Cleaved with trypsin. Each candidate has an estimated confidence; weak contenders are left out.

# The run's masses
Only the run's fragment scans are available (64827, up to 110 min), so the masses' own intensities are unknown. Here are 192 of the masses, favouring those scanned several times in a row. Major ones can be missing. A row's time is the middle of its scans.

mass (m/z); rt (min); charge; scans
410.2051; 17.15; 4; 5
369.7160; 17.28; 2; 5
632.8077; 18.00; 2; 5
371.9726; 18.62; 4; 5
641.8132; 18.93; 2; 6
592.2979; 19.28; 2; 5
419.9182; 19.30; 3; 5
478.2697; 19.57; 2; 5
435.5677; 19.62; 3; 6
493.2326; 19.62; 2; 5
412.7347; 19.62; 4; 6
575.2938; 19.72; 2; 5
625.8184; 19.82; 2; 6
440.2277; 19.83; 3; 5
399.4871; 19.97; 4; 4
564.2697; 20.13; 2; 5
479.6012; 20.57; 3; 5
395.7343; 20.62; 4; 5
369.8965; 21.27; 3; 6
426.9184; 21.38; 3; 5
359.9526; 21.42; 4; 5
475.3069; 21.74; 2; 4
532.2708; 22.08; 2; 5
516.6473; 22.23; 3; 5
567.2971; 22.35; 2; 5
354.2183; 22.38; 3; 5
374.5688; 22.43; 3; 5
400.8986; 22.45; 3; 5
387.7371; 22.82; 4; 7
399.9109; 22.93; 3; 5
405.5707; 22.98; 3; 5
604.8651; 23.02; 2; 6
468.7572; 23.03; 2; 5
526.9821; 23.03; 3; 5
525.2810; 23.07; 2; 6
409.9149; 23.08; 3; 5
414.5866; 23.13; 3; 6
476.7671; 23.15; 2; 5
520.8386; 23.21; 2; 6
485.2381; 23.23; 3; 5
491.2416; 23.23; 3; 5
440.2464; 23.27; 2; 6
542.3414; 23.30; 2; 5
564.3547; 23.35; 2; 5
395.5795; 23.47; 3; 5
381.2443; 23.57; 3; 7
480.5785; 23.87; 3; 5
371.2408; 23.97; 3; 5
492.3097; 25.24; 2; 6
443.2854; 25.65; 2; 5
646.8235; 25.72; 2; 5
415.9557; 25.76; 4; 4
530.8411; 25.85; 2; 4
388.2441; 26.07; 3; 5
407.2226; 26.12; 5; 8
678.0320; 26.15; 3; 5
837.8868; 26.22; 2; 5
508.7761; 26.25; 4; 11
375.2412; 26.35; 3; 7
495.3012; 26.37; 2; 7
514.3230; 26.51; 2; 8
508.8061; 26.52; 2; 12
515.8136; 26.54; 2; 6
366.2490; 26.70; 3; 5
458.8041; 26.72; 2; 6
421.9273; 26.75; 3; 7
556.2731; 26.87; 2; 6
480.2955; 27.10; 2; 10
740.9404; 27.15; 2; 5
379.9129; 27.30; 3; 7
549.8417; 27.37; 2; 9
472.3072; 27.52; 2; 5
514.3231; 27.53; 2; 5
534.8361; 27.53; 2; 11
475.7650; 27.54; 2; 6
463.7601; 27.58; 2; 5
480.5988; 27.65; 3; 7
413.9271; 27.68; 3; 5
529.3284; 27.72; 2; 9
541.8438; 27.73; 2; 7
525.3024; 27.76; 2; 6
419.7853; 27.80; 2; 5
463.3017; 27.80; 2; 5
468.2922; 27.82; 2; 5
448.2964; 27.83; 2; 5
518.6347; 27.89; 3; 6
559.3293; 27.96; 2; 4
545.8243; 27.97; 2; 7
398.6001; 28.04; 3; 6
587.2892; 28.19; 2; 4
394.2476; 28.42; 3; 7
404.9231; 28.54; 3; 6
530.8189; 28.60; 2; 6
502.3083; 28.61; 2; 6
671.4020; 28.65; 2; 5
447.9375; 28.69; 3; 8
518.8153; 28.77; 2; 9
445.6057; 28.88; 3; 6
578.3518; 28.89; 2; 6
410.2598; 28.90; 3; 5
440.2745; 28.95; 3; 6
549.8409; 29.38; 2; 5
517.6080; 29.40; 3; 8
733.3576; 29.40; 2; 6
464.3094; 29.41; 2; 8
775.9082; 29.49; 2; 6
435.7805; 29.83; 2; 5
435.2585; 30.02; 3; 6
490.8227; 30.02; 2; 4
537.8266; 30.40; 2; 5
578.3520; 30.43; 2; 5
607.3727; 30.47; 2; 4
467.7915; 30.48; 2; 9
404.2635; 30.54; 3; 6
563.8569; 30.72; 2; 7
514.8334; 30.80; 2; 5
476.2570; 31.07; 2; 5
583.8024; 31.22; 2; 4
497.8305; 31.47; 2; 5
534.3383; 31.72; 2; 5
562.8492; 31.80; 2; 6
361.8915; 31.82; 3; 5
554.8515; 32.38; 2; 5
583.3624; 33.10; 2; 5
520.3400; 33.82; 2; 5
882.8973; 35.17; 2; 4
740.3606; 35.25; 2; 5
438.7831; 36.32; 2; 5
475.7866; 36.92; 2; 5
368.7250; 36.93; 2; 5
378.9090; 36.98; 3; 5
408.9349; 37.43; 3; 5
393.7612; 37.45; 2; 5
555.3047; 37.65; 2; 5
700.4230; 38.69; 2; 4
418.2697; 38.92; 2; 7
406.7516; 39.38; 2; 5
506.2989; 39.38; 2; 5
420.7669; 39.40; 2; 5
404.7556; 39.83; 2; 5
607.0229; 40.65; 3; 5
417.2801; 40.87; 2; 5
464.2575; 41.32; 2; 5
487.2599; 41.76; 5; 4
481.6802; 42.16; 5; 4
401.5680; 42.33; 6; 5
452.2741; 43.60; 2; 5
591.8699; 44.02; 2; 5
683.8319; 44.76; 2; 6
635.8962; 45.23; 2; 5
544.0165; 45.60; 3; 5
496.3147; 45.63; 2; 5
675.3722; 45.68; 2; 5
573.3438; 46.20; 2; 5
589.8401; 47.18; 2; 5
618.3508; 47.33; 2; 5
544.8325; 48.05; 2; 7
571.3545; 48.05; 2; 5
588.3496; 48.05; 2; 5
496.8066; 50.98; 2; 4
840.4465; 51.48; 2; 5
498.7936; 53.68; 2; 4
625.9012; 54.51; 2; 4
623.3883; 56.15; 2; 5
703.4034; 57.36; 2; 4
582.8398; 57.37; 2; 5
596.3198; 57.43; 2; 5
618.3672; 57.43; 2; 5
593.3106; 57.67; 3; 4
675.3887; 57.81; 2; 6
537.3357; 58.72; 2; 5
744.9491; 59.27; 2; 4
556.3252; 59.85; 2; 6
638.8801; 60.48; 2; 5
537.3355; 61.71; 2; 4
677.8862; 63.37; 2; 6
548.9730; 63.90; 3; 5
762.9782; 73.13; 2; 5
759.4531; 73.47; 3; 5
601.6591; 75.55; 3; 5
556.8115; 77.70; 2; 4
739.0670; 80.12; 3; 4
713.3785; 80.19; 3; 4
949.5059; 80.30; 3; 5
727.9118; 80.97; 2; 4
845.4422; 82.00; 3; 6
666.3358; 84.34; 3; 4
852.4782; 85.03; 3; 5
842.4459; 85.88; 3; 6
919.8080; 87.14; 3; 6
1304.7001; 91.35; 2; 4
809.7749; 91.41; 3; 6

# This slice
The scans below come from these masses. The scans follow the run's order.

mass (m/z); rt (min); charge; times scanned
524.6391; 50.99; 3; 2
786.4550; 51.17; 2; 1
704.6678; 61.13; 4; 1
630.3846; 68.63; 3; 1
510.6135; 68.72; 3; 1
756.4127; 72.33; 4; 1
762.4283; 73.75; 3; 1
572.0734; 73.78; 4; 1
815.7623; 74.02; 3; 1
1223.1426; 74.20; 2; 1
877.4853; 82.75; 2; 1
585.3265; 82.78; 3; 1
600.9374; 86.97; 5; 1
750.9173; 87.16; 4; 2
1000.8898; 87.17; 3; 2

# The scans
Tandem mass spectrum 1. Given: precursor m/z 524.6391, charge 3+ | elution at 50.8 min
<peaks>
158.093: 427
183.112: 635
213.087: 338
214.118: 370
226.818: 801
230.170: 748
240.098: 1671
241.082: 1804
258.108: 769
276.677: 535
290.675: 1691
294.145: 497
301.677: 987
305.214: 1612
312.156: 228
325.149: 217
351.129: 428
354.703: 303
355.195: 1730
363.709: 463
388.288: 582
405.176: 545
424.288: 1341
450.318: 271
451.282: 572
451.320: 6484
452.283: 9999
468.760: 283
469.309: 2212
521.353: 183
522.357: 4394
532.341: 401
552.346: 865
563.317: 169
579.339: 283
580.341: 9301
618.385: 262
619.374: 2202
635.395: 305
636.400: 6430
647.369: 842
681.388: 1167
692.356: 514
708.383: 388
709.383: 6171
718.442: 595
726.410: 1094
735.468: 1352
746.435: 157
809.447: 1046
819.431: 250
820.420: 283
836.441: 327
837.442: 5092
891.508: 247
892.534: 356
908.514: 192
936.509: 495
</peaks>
Ion assignments: 451.320 y1 +K[TMTpro], 522.357 y2 +A, 636.400 y3 +N, 735.468 y4 +V, 452.283 b1 +[TMTpro]-F, 580.341 b2 +Q, 709.383 b3 +E, 837.442 b4 +Q, 936.509 b5 +V, 618.385 y3-H2O, 619.374 y3-NH3, 718.442 y4-NH3, 563.317 b2-NH3, 692.356 b3-NH3, 819.431 b4-H2O, 820.420 b4-NH3, 424.288 a1, 552.346 a2, 681.388 a3, 809.447 a4, 908.514 a5, 214.118 internal VN, 240.098 internal QE-H2O, 258.108 internal QE, 305.214 tag ion
Candidates, best first:
1. [TMTpro]-FQEQVNAK[TMTpro] (0.99)

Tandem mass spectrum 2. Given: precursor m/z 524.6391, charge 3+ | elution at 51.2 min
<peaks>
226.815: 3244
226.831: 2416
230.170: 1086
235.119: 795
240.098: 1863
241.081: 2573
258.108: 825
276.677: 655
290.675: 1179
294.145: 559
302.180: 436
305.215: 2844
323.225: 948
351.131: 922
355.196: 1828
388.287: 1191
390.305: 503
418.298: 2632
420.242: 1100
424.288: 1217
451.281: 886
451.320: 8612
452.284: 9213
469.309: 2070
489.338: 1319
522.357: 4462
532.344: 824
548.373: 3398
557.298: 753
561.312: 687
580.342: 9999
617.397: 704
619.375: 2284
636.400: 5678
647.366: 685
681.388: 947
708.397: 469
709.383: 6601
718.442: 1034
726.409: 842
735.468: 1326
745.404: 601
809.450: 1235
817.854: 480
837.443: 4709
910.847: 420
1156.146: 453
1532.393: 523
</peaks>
The same precursor as scan 1 and at about the same time. Shared peaks include that scan's b1, b2, b3, b4, y1, y2, y3 and y4.
Ion assignments: 451.320 y1 +K[TMTpro], 522.357 y2 +A, 636.400 y3 +N, 735.468 y4 +V, 452.284 b1 +[TMTpro]-F, 580.342 b2 +Q, 709.383 b3 +E, 837.443 b4 +Q, 619.375 y3-NH3, 718.442 y4-NH3, 424.288 a1, 681.388 a3, 809.450 a4, 240.098 internal QE-H2O, 258.108 internal QE, 305.215 tag ion
Candidates, best first:
1. [TMTpro]-FQEQVNAK[TMTpro] (0.99)

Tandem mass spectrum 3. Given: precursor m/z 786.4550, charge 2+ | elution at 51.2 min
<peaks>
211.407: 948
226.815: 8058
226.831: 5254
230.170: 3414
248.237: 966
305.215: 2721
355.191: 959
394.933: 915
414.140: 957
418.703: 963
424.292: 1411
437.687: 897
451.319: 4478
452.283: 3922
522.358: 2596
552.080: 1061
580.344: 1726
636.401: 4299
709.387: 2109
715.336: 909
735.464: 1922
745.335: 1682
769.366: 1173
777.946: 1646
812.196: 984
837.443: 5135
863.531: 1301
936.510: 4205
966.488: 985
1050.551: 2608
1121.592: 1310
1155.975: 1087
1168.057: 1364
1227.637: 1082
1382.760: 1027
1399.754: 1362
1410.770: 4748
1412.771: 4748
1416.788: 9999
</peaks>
The same neutral mass as scan 1, at another charge and at about the same time. Shared peaks include scan 1's b2, b3, b4, b5, y1, y2, y3 and y4.
Ion assignments: 451.319 y1 +K[TMTpro], 522.358 y2 +A, 636.401 y3 +N, 735.464 y4 +V, 863.531 y5 +Q, 452.283 b1 +[TMTpro]-F, 580.344 b2 +Q, 709.387 b3 +E, 837.443 b4 +Q, 936.510 b5 +V, 1050.551 b6 +N, 1121.592 b7 +A, 424.292 a1, 777.946 parent-NH3++, 305.215 tag ion
Candidates, best first:
1. [TMTpro]-FQEQVNAK[TMTpro] (0.99)

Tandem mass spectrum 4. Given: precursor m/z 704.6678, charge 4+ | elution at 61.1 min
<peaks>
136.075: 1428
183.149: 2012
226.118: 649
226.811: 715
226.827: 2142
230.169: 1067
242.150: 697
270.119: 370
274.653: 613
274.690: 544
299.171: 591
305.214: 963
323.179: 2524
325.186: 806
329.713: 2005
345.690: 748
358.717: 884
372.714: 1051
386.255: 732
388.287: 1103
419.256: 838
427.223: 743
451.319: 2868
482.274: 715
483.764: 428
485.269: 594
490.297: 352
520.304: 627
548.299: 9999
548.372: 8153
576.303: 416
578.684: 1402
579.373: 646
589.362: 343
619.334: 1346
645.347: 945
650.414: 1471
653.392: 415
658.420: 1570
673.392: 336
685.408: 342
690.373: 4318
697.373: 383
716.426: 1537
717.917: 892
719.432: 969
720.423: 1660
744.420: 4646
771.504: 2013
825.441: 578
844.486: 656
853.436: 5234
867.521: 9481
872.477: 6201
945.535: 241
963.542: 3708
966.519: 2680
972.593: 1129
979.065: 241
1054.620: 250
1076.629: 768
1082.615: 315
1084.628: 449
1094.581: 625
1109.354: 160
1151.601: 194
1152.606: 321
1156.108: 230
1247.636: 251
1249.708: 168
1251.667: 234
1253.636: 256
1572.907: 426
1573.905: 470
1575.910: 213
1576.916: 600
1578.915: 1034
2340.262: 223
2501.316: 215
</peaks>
Ion assignments: 451.319 y1 +K[TMTpro], 579.373 y2 +Q, 650.414 y3 +A, 963.542 y6 +PTD, 482.274 y6++, 1076.629 y7 +L, 867.521 y10++ +PQK[TMTpro], 578.684 y10+++, 972.593 y12++ +PI, 419.256 b1 +[TMTpro]-N, 548.299 b2 +E, 645.347 b3 +P, 744.420 b4 +V, 872.477 b5 +Q, 1082.615 b7 +PI, 945.535 y6-H2O, 520.304 a2, 716.426 a4, 844.486 a5, 1054.620 a7, 226.118 internal QP, 325.186 internal PVQ, 658.420 internal PQK[TMTpro], 771.504 internal IPQK[TMTpro], 305.214 tag ion
Candidates, best first:
1. [TMTpro]-NEPVQPIPQK[TMTpro]LPTDAQK[TMTpro] (0.99)
Probably mixed in: [TMTpro]-ANEAYLQGQLGNPK[TMTpro]/3 at m/z 704.40, with 490.297 b2, 548.372 y2, 619.334 b3, 690.373 b4, 719.432 y4, 853.436 b5, 966.519 b6, 1094.581 b7, 1151.601 b8

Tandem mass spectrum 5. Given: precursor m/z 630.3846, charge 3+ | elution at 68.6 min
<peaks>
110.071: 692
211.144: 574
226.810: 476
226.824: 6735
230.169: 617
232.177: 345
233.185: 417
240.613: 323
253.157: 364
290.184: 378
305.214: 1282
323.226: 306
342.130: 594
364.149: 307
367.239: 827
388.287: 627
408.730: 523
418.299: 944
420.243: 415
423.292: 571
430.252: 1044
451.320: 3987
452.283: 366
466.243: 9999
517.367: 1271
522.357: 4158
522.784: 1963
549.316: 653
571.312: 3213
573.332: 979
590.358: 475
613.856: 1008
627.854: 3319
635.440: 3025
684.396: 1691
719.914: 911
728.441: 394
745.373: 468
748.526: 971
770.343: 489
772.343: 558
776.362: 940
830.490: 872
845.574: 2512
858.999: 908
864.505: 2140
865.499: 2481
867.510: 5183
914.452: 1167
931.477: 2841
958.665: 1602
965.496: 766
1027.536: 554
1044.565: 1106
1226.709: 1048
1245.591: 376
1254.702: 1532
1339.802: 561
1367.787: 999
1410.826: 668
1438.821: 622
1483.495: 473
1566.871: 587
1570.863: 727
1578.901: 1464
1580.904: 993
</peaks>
Ion assignments: 451.320 y1 +K[TMTpro], 522.357 y2 +A, 635.440 y3 +L, 748.526 y4 +L, 845.574 y5 +P, 423.292 y5++, 958.665 y6 +I, 728.441 y10++, 590.358 b2 +[TMTpro]-ER, 408.730 b4++ +PE, 931.477 b5 +D, 466.243 b5++, 1044.565 b6 +I, 522.784 b6++, 571.312 b7++ +P, 1254.702 b8 +L, 627.854 b8++, 1367.787 b9 +L, 684.396 b9++, 1438.821 b10 +A, 719.914 b10++, 573.332 b2-NH3, 914.452 b5-NH3, 1027.536 b6-NH3, 1226.709 a8, 1410.826 a10, 211.144 internal IP, 342.130 internal PED, 305.214 tag ion
Candidates, best first:
1. [TMTpro]-ERPEDIPLLAK[TMTpro] (0.99)

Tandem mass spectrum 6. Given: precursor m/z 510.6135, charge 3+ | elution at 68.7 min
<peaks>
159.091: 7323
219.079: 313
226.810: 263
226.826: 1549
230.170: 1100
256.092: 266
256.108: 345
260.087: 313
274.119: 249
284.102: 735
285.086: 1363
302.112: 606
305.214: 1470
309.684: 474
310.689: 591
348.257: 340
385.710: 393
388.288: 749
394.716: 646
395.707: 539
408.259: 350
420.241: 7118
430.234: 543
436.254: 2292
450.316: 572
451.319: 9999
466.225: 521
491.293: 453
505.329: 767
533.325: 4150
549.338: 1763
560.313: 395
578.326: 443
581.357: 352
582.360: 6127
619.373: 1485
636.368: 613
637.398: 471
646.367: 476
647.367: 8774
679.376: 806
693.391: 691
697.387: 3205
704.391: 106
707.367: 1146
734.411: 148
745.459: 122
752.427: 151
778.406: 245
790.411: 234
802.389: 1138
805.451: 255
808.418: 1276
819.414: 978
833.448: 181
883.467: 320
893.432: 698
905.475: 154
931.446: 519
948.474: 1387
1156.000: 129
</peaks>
Ion assignments: 451.319 y1 +K[TMTpro], 582.360 y2 +M, 697.387 y3 +D, 883.467 y4 +W, 420.241 b1 +[TMTpro]-D, 533.325 b2 +I, 647.367 b3 +N, 833.448 b4 +W, 948.474 b5 +D, 679.376 y3-H2O, 931.446 b5-NH3, 505.329 a2, 619.373 a3, 805.451 a4, 274.119 internal WD-CO, 302.112 internal WD, 159.091 immonium W, 305.214 tag ion
Candidates, best first:
1. [TMTpro]-DINWDMK[TMTpro] (0.99)

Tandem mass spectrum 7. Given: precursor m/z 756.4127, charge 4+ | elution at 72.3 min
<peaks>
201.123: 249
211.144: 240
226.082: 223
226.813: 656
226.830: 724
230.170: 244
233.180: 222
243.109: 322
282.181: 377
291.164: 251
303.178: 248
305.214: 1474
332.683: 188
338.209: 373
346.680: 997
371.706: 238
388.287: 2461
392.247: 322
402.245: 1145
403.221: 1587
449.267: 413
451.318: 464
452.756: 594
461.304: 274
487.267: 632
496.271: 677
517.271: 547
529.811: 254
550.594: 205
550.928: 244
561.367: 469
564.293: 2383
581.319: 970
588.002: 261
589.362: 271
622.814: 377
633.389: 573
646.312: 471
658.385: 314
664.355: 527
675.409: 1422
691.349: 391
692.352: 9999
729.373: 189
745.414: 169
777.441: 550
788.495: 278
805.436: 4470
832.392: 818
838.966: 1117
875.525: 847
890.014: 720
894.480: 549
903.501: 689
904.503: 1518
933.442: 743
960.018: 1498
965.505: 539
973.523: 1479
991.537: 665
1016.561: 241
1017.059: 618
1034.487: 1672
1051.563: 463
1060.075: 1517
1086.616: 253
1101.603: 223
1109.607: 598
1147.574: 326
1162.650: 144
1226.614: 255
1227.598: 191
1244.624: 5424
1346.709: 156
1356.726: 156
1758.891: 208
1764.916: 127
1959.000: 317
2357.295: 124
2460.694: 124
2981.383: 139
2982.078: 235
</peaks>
Ion assignments: 303.178 y2 +QR, 402.245 y3 +V, 517.271 y4 +D, 646.312 y5 +E, 832.392 y6 +W, 933.442 y7 +T, 1034.487 y8 +T, 1147.574 y9 +I, 1244.624 y10 +P, 622.814 y10++, 838.966 y11++ +K[TMTpro], 960.018 y13++ +NQ, 1016.561 y14++ +I, 1060.075 y15++ +S, 1109.607 y16++ +V, 392.247 b1 +[TMTpro]-S, 449.267 b2 +G, 564.293 b3 +D, 692.352 b4 +Q, 805.436 b5 +I, 904.503 b6 +V, 991.537 b7 +S, 1346.709 b10 +INQ, 890.014 b11++ +K[TMTpro], 1226.614 y10-H2O, 1227.598 y10-NH3, 894.480 y12-NH3++, 1051.563 y15-NH3++, 973.523 b7-H2O, 1086.616 b8-H2O, 664.355 a4, 777.441 a5, 201.123 internal SI, 211.144 internal PI, 243.109 internal NQ, 561.367 internal QK[TMTpro], 675.409 internal NQK[TMTpro], 788.495 internal INQK[TMTpro], 305.214 tag ion
Candidates, best first:
1. [TMTpro]-SGDQIVSINQK[TMTpro]PITTWEDVQR (0.99)

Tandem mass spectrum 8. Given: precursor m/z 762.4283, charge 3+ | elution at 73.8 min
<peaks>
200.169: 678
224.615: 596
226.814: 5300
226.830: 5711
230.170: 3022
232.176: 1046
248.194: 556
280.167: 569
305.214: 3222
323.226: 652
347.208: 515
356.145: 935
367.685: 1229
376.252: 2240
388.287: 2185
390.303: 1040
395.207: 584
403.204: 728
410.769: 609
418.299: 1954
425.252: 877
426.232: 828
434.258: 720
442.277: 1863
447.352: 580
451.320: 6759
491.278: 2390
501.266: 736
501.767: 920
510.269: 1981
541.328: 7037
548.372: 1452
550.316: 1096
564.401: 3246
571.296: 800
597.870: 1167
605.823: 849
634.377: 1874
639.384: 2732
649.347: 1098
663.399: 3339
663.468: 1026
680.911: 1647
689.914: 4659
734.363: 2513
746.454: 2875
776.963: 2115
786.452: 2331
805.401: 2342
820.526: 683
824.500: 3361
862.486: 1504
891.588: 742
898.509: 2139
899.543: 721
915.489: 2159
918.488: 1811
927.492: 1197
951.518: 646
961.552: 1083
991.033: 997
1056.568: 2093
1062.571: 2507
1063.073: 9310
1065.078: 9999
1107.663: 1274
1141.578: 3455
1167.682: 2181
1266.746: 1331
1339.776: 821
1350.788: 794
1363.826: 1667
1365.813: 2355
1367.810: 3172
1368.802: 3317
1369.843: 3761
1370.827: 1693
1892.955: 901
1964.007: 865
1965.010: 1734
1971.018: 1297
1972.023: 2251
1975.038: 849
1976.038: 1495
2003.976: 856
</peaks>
Ion assignments: 451.320 y1 +K[TMTpro], 820.526 y4 +NVR, 410.769 y4++, 1167.682 y7 +FAE, 1266.746 y8 +V, 376.252 b1 +[TMTpro]-A, 491.278 b2 +D, 734.363 b4 +QD, 805.401 b5 +A, 918.488 b6 +I, 305.214 tag ion
Candidates, best first:
1. [TMTpro]-ADQDAITVFAENVRK[TMTpro] (0.99)
Probably mixed in: [TMTpro]-ITDVEVLK[TMTpro]/2 at m/z 762.98, with 564.401 y2, 634.377 b3, 663.468 y3, 862.486 b5, 891.588 y5, 961.552 b6, 1107.663 y7

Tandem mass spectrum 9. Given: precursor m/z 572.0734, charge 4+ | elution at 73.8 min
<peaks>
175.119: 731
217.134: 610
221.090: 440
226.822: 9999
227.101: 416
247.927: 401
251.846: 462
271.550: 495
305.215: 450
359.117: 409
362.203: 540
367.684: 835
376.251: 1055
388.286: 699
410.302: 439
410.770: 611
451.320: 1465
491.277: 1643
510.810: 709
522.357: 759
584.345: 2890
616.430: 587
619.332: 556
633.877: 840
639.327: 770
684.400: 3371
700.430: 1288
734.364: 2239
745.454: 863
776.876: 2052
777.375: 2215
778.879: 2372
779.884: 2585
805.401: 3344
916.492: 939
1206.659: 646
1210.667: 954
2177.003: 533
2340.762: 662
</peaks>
Same neutral mass as scan 8, at another charge and at about the same time. Recurring here: that scan's b1, b2, b4, b5, y1 and y4++.
Ion assignments: 451.320 y1 +K[TMTpro], 410.770 y4++ +NVR, 510.810 y6++ +AE, 584.345 y7++ +F, 633.877 y8++ +V, 684.400 y9++ +T, 376.251 b1 +[TMTpro]-A, 491.277 b2 +D, 619.332 b3 +Q, 734.364 b4 +D, 805.401 b5 +A, 359.117 internal DQD, 305.215 tag ion
Candidates, best first:
1. [TMTpro]-ADQDAITVFAENVRK[TMTpro] (0.99)

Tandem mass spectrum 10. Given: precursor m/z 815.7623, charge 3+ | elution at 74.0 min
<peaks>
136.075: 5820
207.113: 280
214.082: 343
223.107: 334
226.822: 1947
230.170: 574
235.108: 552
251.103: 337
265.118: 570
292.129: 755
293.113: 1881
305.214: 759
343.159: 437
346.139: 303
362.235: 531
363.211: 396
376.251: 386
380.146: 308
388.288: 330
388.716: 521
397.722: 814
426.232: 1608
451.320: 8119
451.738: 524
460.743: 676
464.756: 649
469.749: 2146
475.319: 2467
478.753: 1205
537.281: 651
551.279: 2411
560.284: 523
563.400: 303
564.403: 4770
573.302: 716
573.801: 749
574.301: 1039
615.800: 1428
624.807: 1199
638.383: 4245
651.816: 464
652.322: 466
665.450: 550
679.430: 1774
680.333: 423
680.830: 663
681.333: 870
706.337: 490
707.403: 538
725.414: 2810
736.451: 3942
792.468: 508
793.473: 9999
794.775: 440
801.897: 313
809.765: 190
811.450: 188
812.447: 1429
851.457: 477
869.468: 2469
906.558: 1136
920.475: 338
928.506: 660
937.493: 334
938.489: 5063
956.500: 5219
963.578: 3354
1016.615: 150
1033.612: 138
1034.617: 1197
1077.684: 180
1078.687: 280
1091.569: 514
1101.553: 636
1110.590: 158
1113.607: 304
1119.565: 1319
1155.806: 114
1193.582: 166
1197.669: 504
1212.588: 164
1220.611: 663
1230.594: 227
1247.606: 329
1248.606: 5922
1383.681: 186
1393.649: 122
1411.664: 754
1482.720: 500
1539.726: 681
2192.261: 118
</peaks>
Ion assignments: 451.320 y1 +K[TMTpro], 564.403 y2 +L, 679.430 y3 +D, 736.451 y4 +G, 793.473 y5 +G, 906.558 y6 +L, 963.578 y7 +G, 1034.617 y8 +A, 1197.669 y9 +Y, 362.235 b1 +[TMTpro]-G, 475.319 b2 +I, 638.383 b3 +Y, 725.414 b4 +S, 812.447 b5 +S, 869.468 b6 +G, 956.500 b7 +S, 1119.565 b8 +Y, 1248.606 b9 +E, 1411.664 b10 +Y, 1539.726 b12 +AG, 707.403 b4-H2O, 851.457 b6-H2O, 938.489 b7-H2O, 1101.553 b8-H2O, 1230.594 b9-H2O, 1393.649 b10-H2O, 928.506 a7, 1091.569 a8, 1220.611 a9, 1383.681 a10, 809.765 parent-H2O+++, 207.113 internal YA-CO, 223.107 internal YS-CO, 235.108 internal YA, 251.103 internal YS, 265.118 internal YE-CO, 292.129 internal YAG, 293.113 internal YE, 343.159 internal LGGD, 380.146 internal SYE, 136.075 immonium Y, 305.214 tag ion
Candidates, best first:
1. [TMTpro]-GIYSSGSYEYAGLGGDLK[TMTpro] (0.99)

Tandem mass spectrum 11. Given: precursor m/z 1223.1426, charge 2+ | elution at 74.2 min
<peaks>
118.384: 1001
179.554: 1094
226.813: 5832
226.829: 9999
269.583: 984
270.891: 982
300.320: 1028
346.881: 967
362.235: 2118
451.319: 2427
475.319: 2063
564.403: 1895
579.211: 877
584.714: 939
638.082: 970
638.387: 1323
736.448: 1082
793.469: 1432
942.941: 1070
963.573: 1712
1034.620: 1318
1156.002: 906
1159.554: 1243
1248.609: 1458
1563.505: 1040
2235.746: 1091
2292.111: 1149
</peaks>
The same neutral mass as scan 10, at another charge and at about the same time. The peaks in common include scan 10's b3, b9, y1, y2, y4, y5, y7 and y8.
Ion assignments: 451.319 y1 +K[TMTpro], 564.403 y2 +L, 736.448 y4 +GD, 793.469 y5 +G, 963.573 y7 +GL, 1034.620 y8 +A, 362.235 b1 +[TMTpro]-G, 475.319 b2 +I, 638.387 b3 +Y, 1248.609 b9
Candidates, best first:
1. [TMTpro]-GIYSSGSYEYAGLGGDLK[TMTpro] (0.99)

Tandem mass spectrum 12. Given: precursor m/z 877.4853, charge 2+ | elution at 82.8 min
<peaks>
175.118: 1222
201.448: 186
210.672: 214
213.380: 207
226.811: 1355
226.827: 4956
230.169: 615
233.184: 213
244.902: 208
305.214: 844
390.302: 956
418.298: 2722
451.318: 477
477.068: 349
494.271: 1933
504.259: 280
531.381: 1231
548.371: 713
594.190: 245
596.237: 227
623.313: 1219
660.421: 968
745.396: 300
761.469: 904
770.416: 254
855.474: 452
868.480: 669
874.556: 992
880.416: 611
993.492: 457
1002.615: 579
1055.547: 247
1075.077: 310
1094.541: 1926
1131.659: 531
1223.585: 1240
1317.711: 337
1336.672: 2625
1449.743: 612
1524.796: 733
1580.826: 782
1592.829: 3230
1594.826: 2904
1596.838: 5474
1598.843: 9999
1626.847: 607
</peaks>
Ion assignments: 175.118 y1 +R, 494.271 y4 +GYV, 623.313 y5 +E, 880.416 y7 +QE, 993.492 y8 +L, 1094.541 y9 +T, 1223.585 y10 +E, 1336.672 y11 +L, 418.298 b1 +[TMTpro]-L, 531.381 b2 +L, 660.421 b3 +E, 761.469 b4 +T, 874.556 b5 +L, 1002.615 b6 +Q, 1131.659 b7 +E, 1317.711 b9 +EG, 390.302 a1, 868.480 parent-H2O++, 305.214 tag ion
Candidates, best first:
1. [TMTpro]-LLETLQEEGYVR (0.99)

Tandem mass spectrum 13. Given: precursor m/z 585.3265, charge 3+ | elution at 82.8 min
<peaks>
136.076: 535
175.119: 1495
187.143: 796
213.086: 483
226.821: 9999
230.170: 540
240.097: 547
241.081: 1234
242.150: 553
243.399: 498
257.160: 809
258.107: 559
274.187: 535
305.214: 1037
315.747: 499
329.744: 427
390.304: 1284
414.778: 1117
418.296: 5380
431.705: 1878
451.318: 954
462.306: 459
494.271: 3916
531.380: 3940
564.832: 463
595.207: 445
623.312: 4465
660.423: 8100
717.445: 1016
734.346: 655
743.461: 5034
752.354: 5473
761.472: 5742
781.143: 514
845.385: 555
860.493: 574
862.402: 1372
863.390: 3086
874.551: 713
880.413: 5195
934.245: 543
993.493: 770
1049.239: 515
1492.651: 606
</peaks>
Same neutral mass as scan 12, at another charge and at about the same time. The peaks in common include scan 12's b3, b4, b5, y1, y4, y5, y7 and y8.
Ion assignments: 175.119 y1 +R, 274.187 y2 +V, 494.271 y4 +GY, 623.312 y5 +E, 752.354 y6 +E, 880.413 y7 +Q, 993.493 y8 +L, 418.296 b1 +[TMTpro]-L, 531.380 b2 +L, 660.423 b3 +E, 761.472 b4 +T, 874.551 b5 +L, 257.160 y2-NH3, 734.346 y6-H2O, 862.402 y7-H2O, 863.390 y7-NH3, 431.705 y7-H2O++, 743.461 b4-H2O, 390.304 a1, 240.097 internal QE-H2O, 242.150 internal LQ, 258.107 internal QE, 136.076 immonium Y, 305.214 tag ion
Candidates, best first:
1. [TMTpro]-LLETLQEEGYVR (0.99)

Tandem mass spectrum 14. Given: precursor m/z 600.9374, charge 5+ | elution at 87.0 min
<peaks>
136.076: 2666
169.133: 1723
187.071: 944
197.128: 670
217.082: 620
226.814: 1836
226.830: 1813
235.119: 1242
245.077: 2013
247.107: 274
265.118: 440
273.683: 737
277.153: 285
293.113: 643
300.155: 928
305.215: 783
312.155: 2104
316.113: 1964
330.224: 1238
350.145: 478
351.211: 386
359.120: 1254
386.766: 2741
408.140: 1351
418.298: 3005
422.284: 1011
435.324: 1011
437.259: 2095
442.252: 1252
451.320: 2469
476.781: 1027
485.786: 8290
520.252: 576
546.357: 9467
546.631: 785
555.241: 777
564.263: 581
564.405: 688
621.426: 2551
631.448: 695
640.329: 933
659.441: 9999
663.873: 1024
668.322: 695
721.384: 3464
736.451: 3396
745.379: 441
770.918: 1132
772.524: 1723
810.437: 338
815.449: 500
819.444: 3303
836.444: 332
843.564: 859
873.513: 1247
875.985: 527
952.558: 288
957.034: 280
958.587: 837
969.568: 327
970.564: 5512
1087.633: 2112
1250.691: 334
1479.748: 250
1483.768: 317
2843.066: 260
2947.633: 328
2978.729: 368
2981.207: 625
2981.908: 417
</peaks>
Ion assignments: 451.320 y1 +K[TMTpro], 564.405 y2 +L, 621.426 y3 +G, 736.451 y4 +D, 873.513 y5 +H, 437.259 y5++, 970.564 y6 +P, 485.786 y6++, 663.873 y10++, 721.384 y11++ +D, 770.918 y12++ +V, 819.444 y13++ +P, 546.631 y13+++, 875.985 y14++ +L, 418.298 b1 +[TMTpro]-L, 546.357 b2 +Q, 659.441 b3 +I, 772.524 b4 +L, 843.564 b5 +A, 958.587 b6 +D, 1087.633 b7 +E, 1250.691 b8 +Y, 952.558 y6-H2O, 476.781 y6-H2O++, 810.437 y13-H2O++, 631.448 a3, 169.133 internal PV-CO, 187.071 internal AD, 197.128 internal PV, 217.082 internal DE-CO, 235.119 internal PH, 245.077 internal DE, 265.118 internal EY-CO, 277.153 internal YL, 293.113 internal EY, 300.155 internal LAD, 312.155 internal PVD, 316.113 internal ADE, 350.145 internal PHD, 359.120 internal DEGG, 408.140 internal DEY, 520.252 internal PHDGL, 555.241 internal PVDEGG, 136.076 immonium Y, 305.215 tag ion
Candidates, best first:
1. [TMTpro]-LQILADEYLPVDEGGIPHDGLK[TMTpro] (0.99)

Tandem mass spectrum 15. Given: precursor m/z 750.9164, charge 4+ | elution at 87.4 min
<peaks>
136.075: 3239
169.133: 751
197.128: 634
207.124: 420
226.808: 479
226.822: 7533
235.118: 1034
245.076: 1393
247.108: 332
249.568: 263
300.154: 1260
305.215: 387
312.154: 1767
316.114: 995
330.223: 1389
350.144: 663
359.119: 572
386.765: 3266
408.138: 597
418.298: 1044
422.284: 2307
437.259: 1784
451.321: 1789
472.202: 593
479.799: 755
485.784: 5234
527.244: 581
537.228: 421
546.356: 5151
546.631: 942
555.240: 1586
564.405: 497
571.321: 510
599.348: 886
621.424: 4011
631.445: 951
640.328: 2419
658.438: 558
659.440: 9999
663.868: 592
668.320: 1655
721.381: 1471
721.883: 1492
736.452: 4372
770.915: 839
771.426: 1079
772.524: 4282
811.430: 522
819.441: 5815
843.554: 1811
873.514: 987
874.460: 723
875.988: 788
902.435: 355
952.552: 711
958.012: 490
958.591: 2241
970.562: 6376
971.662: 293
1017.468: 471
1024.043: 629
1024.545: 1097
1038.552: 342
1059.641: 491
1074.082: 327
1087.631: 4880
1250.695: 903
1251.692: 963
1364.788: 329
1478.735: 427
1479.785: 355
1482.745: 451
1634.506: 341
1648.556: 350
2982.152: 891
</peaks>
Same neutral mass as scan 14, in a different charge state and at about the same time. Shared peaks include that scan's y6, y6++, y10++, y11++, y12++, y13++, y13+++ and y14++.
Ion assignments: 451.321 y1 +K[TMTpro], 564.405 y2 +L, 621.424 y3 +G, 736.452 y4 +D, 873.514 y5 +H, 437.259 y5++, 970.562 y6 +P, 485.784 y6++, 599.348 y9++ +GGI, 663.868 y10++ +E, 721.381 y11++ +D, 770.915 y12++ +V, 819.441 y13++ +P, 546.631 y13+++, 875.988 y14++ +L, 418.298 b1 +[TMTpro]-L, 546.356 b2 +Q, 659.440 b3 +I, 772.524 b4 +L, 843.554 b5 +A, 958.591 b6 +D, 1087.631 b7 +E, 1250.695 b8 +Y, 952.552 y6-H2O, 631.445 a3, 1059.641 a7, 169.133 internal PV-CO, 197.128 internal PV, 207.124 internal PH-CO, 235.118 internal PH, 245.076 internal DE, 300.154 internal LAD, 312.154 internal PVD, 316.114 internal ADE, 350.144 internal PHD, 359.119 internal DEGG, 408.138 internal DEY, 555.240 internal PVDEGG, 136.075 immonium Y, 305.215 tag ion, 721.883 y11++ isotope, 1251.692 b8 isotope
Candidates, best first:
1. [TMTpro]-LQILADEYLPVDEGGIPHDGLK[TMTpro] (0.99)

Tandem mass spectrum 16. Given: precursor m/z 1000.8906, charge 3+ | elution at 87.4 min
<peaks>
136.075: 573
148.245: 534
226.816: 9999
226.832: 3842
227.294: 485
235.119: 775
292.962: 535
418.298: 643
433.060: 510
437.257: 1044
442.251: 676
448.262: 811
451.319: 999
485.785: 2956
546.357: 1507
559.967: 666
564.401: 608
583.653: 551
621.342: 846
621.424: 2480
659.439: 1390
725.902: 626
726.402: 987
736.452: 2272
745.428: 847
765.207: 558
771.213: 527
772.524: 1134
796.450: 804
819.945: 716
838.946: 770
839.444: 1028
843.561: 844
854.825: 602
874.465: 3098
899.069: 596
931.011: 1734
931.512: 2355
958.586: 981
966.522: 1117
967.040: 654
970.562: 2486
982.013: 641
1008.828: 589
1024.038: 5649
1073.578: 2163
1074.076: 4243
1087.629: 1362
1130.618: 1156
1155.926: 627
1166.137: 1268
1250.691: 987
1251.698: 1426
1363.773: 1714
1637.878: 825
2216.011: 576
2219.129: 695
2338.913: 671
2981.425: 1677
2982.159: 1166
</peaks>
Same neutral mass as scan 14, in a different charge state and at about the same time. Recurring here: that scan's b8, y1, y2, y3, y4, y5++, y6 and y6++.
Ion assignments: 451.319 y1 +K[TMTpro], 564.401 y2 +L, 621.424 y3 +G, 736.452 y4 +D, 437.257 y5++ +H, 970.562 y6 +P, 485.785 y6++, 1637.878 y13, 418.298 b1 +[TMTpro]-L, 546.357 b2 +Q, 659.439 b3 +I, 772.524 b4 +L, 843.561 b5 +A, 958.586 b6 +D, 1087.629 b7 +E, 1250.691 b8 +Y, 1363.773 b9 +L, 136.075 immonium Y, 1251.698 b8 isotope
Candidates, best first:
1. [TMTpro]-LQILADEYLPVDEGGIPHDGLK[TMTpro] (0.99)

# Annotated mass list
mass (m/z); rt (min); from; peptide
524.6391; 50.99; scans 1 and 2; [TMTpro]-FQEQVNAK[TMTpro]
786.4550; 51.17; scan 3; [TMTpro]-FQEQVNAK[TMTpro]
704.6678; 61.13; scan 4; [TMTpro]-NEPVQPIPQK[TMTpro]LPTDAQK[TMTpro]
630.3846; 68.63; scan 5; [TMTpro]-ERPEDIPLLAK[TMTpro]
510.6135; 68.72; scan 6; [TMTpro]-DINWDMK[TMTpro]
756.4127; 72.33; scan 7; [TMTpro]-SGDQIVSINQK[TMTpro]PITTWEDVQR
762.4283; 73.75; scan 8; [TMTpro]-ADQDAITVFAENVRK[TMTpro]
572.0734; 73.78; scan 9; [TMTpro]-ADQDAITVFAENVRK[TMTpro]
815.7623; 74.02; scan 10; [TMTpro]-GIYSSGSYEYAGLGGDLK[TMTpro]
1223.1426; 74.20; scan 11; [TMTpro]-GIYSSGSYEYAGLGGDLK[TMTpro]
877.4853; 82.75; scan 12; [TMTpro]-LLETLQEEGYVR
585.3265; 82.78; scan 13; [TMTpro]-LLETLQEEGYVR
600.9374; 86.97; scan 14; [TMTpro]-LQILADEYLPVDEGGIPHDGLK[TMTpro]
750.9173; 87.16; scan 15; [TMTpro]-LQILADEYLPVDEGGIPHDGLK[TMTpro]
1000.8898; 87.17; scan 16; [TMTpro]-LQILADEYLPVDEGGIPHDGLK[TMTpro]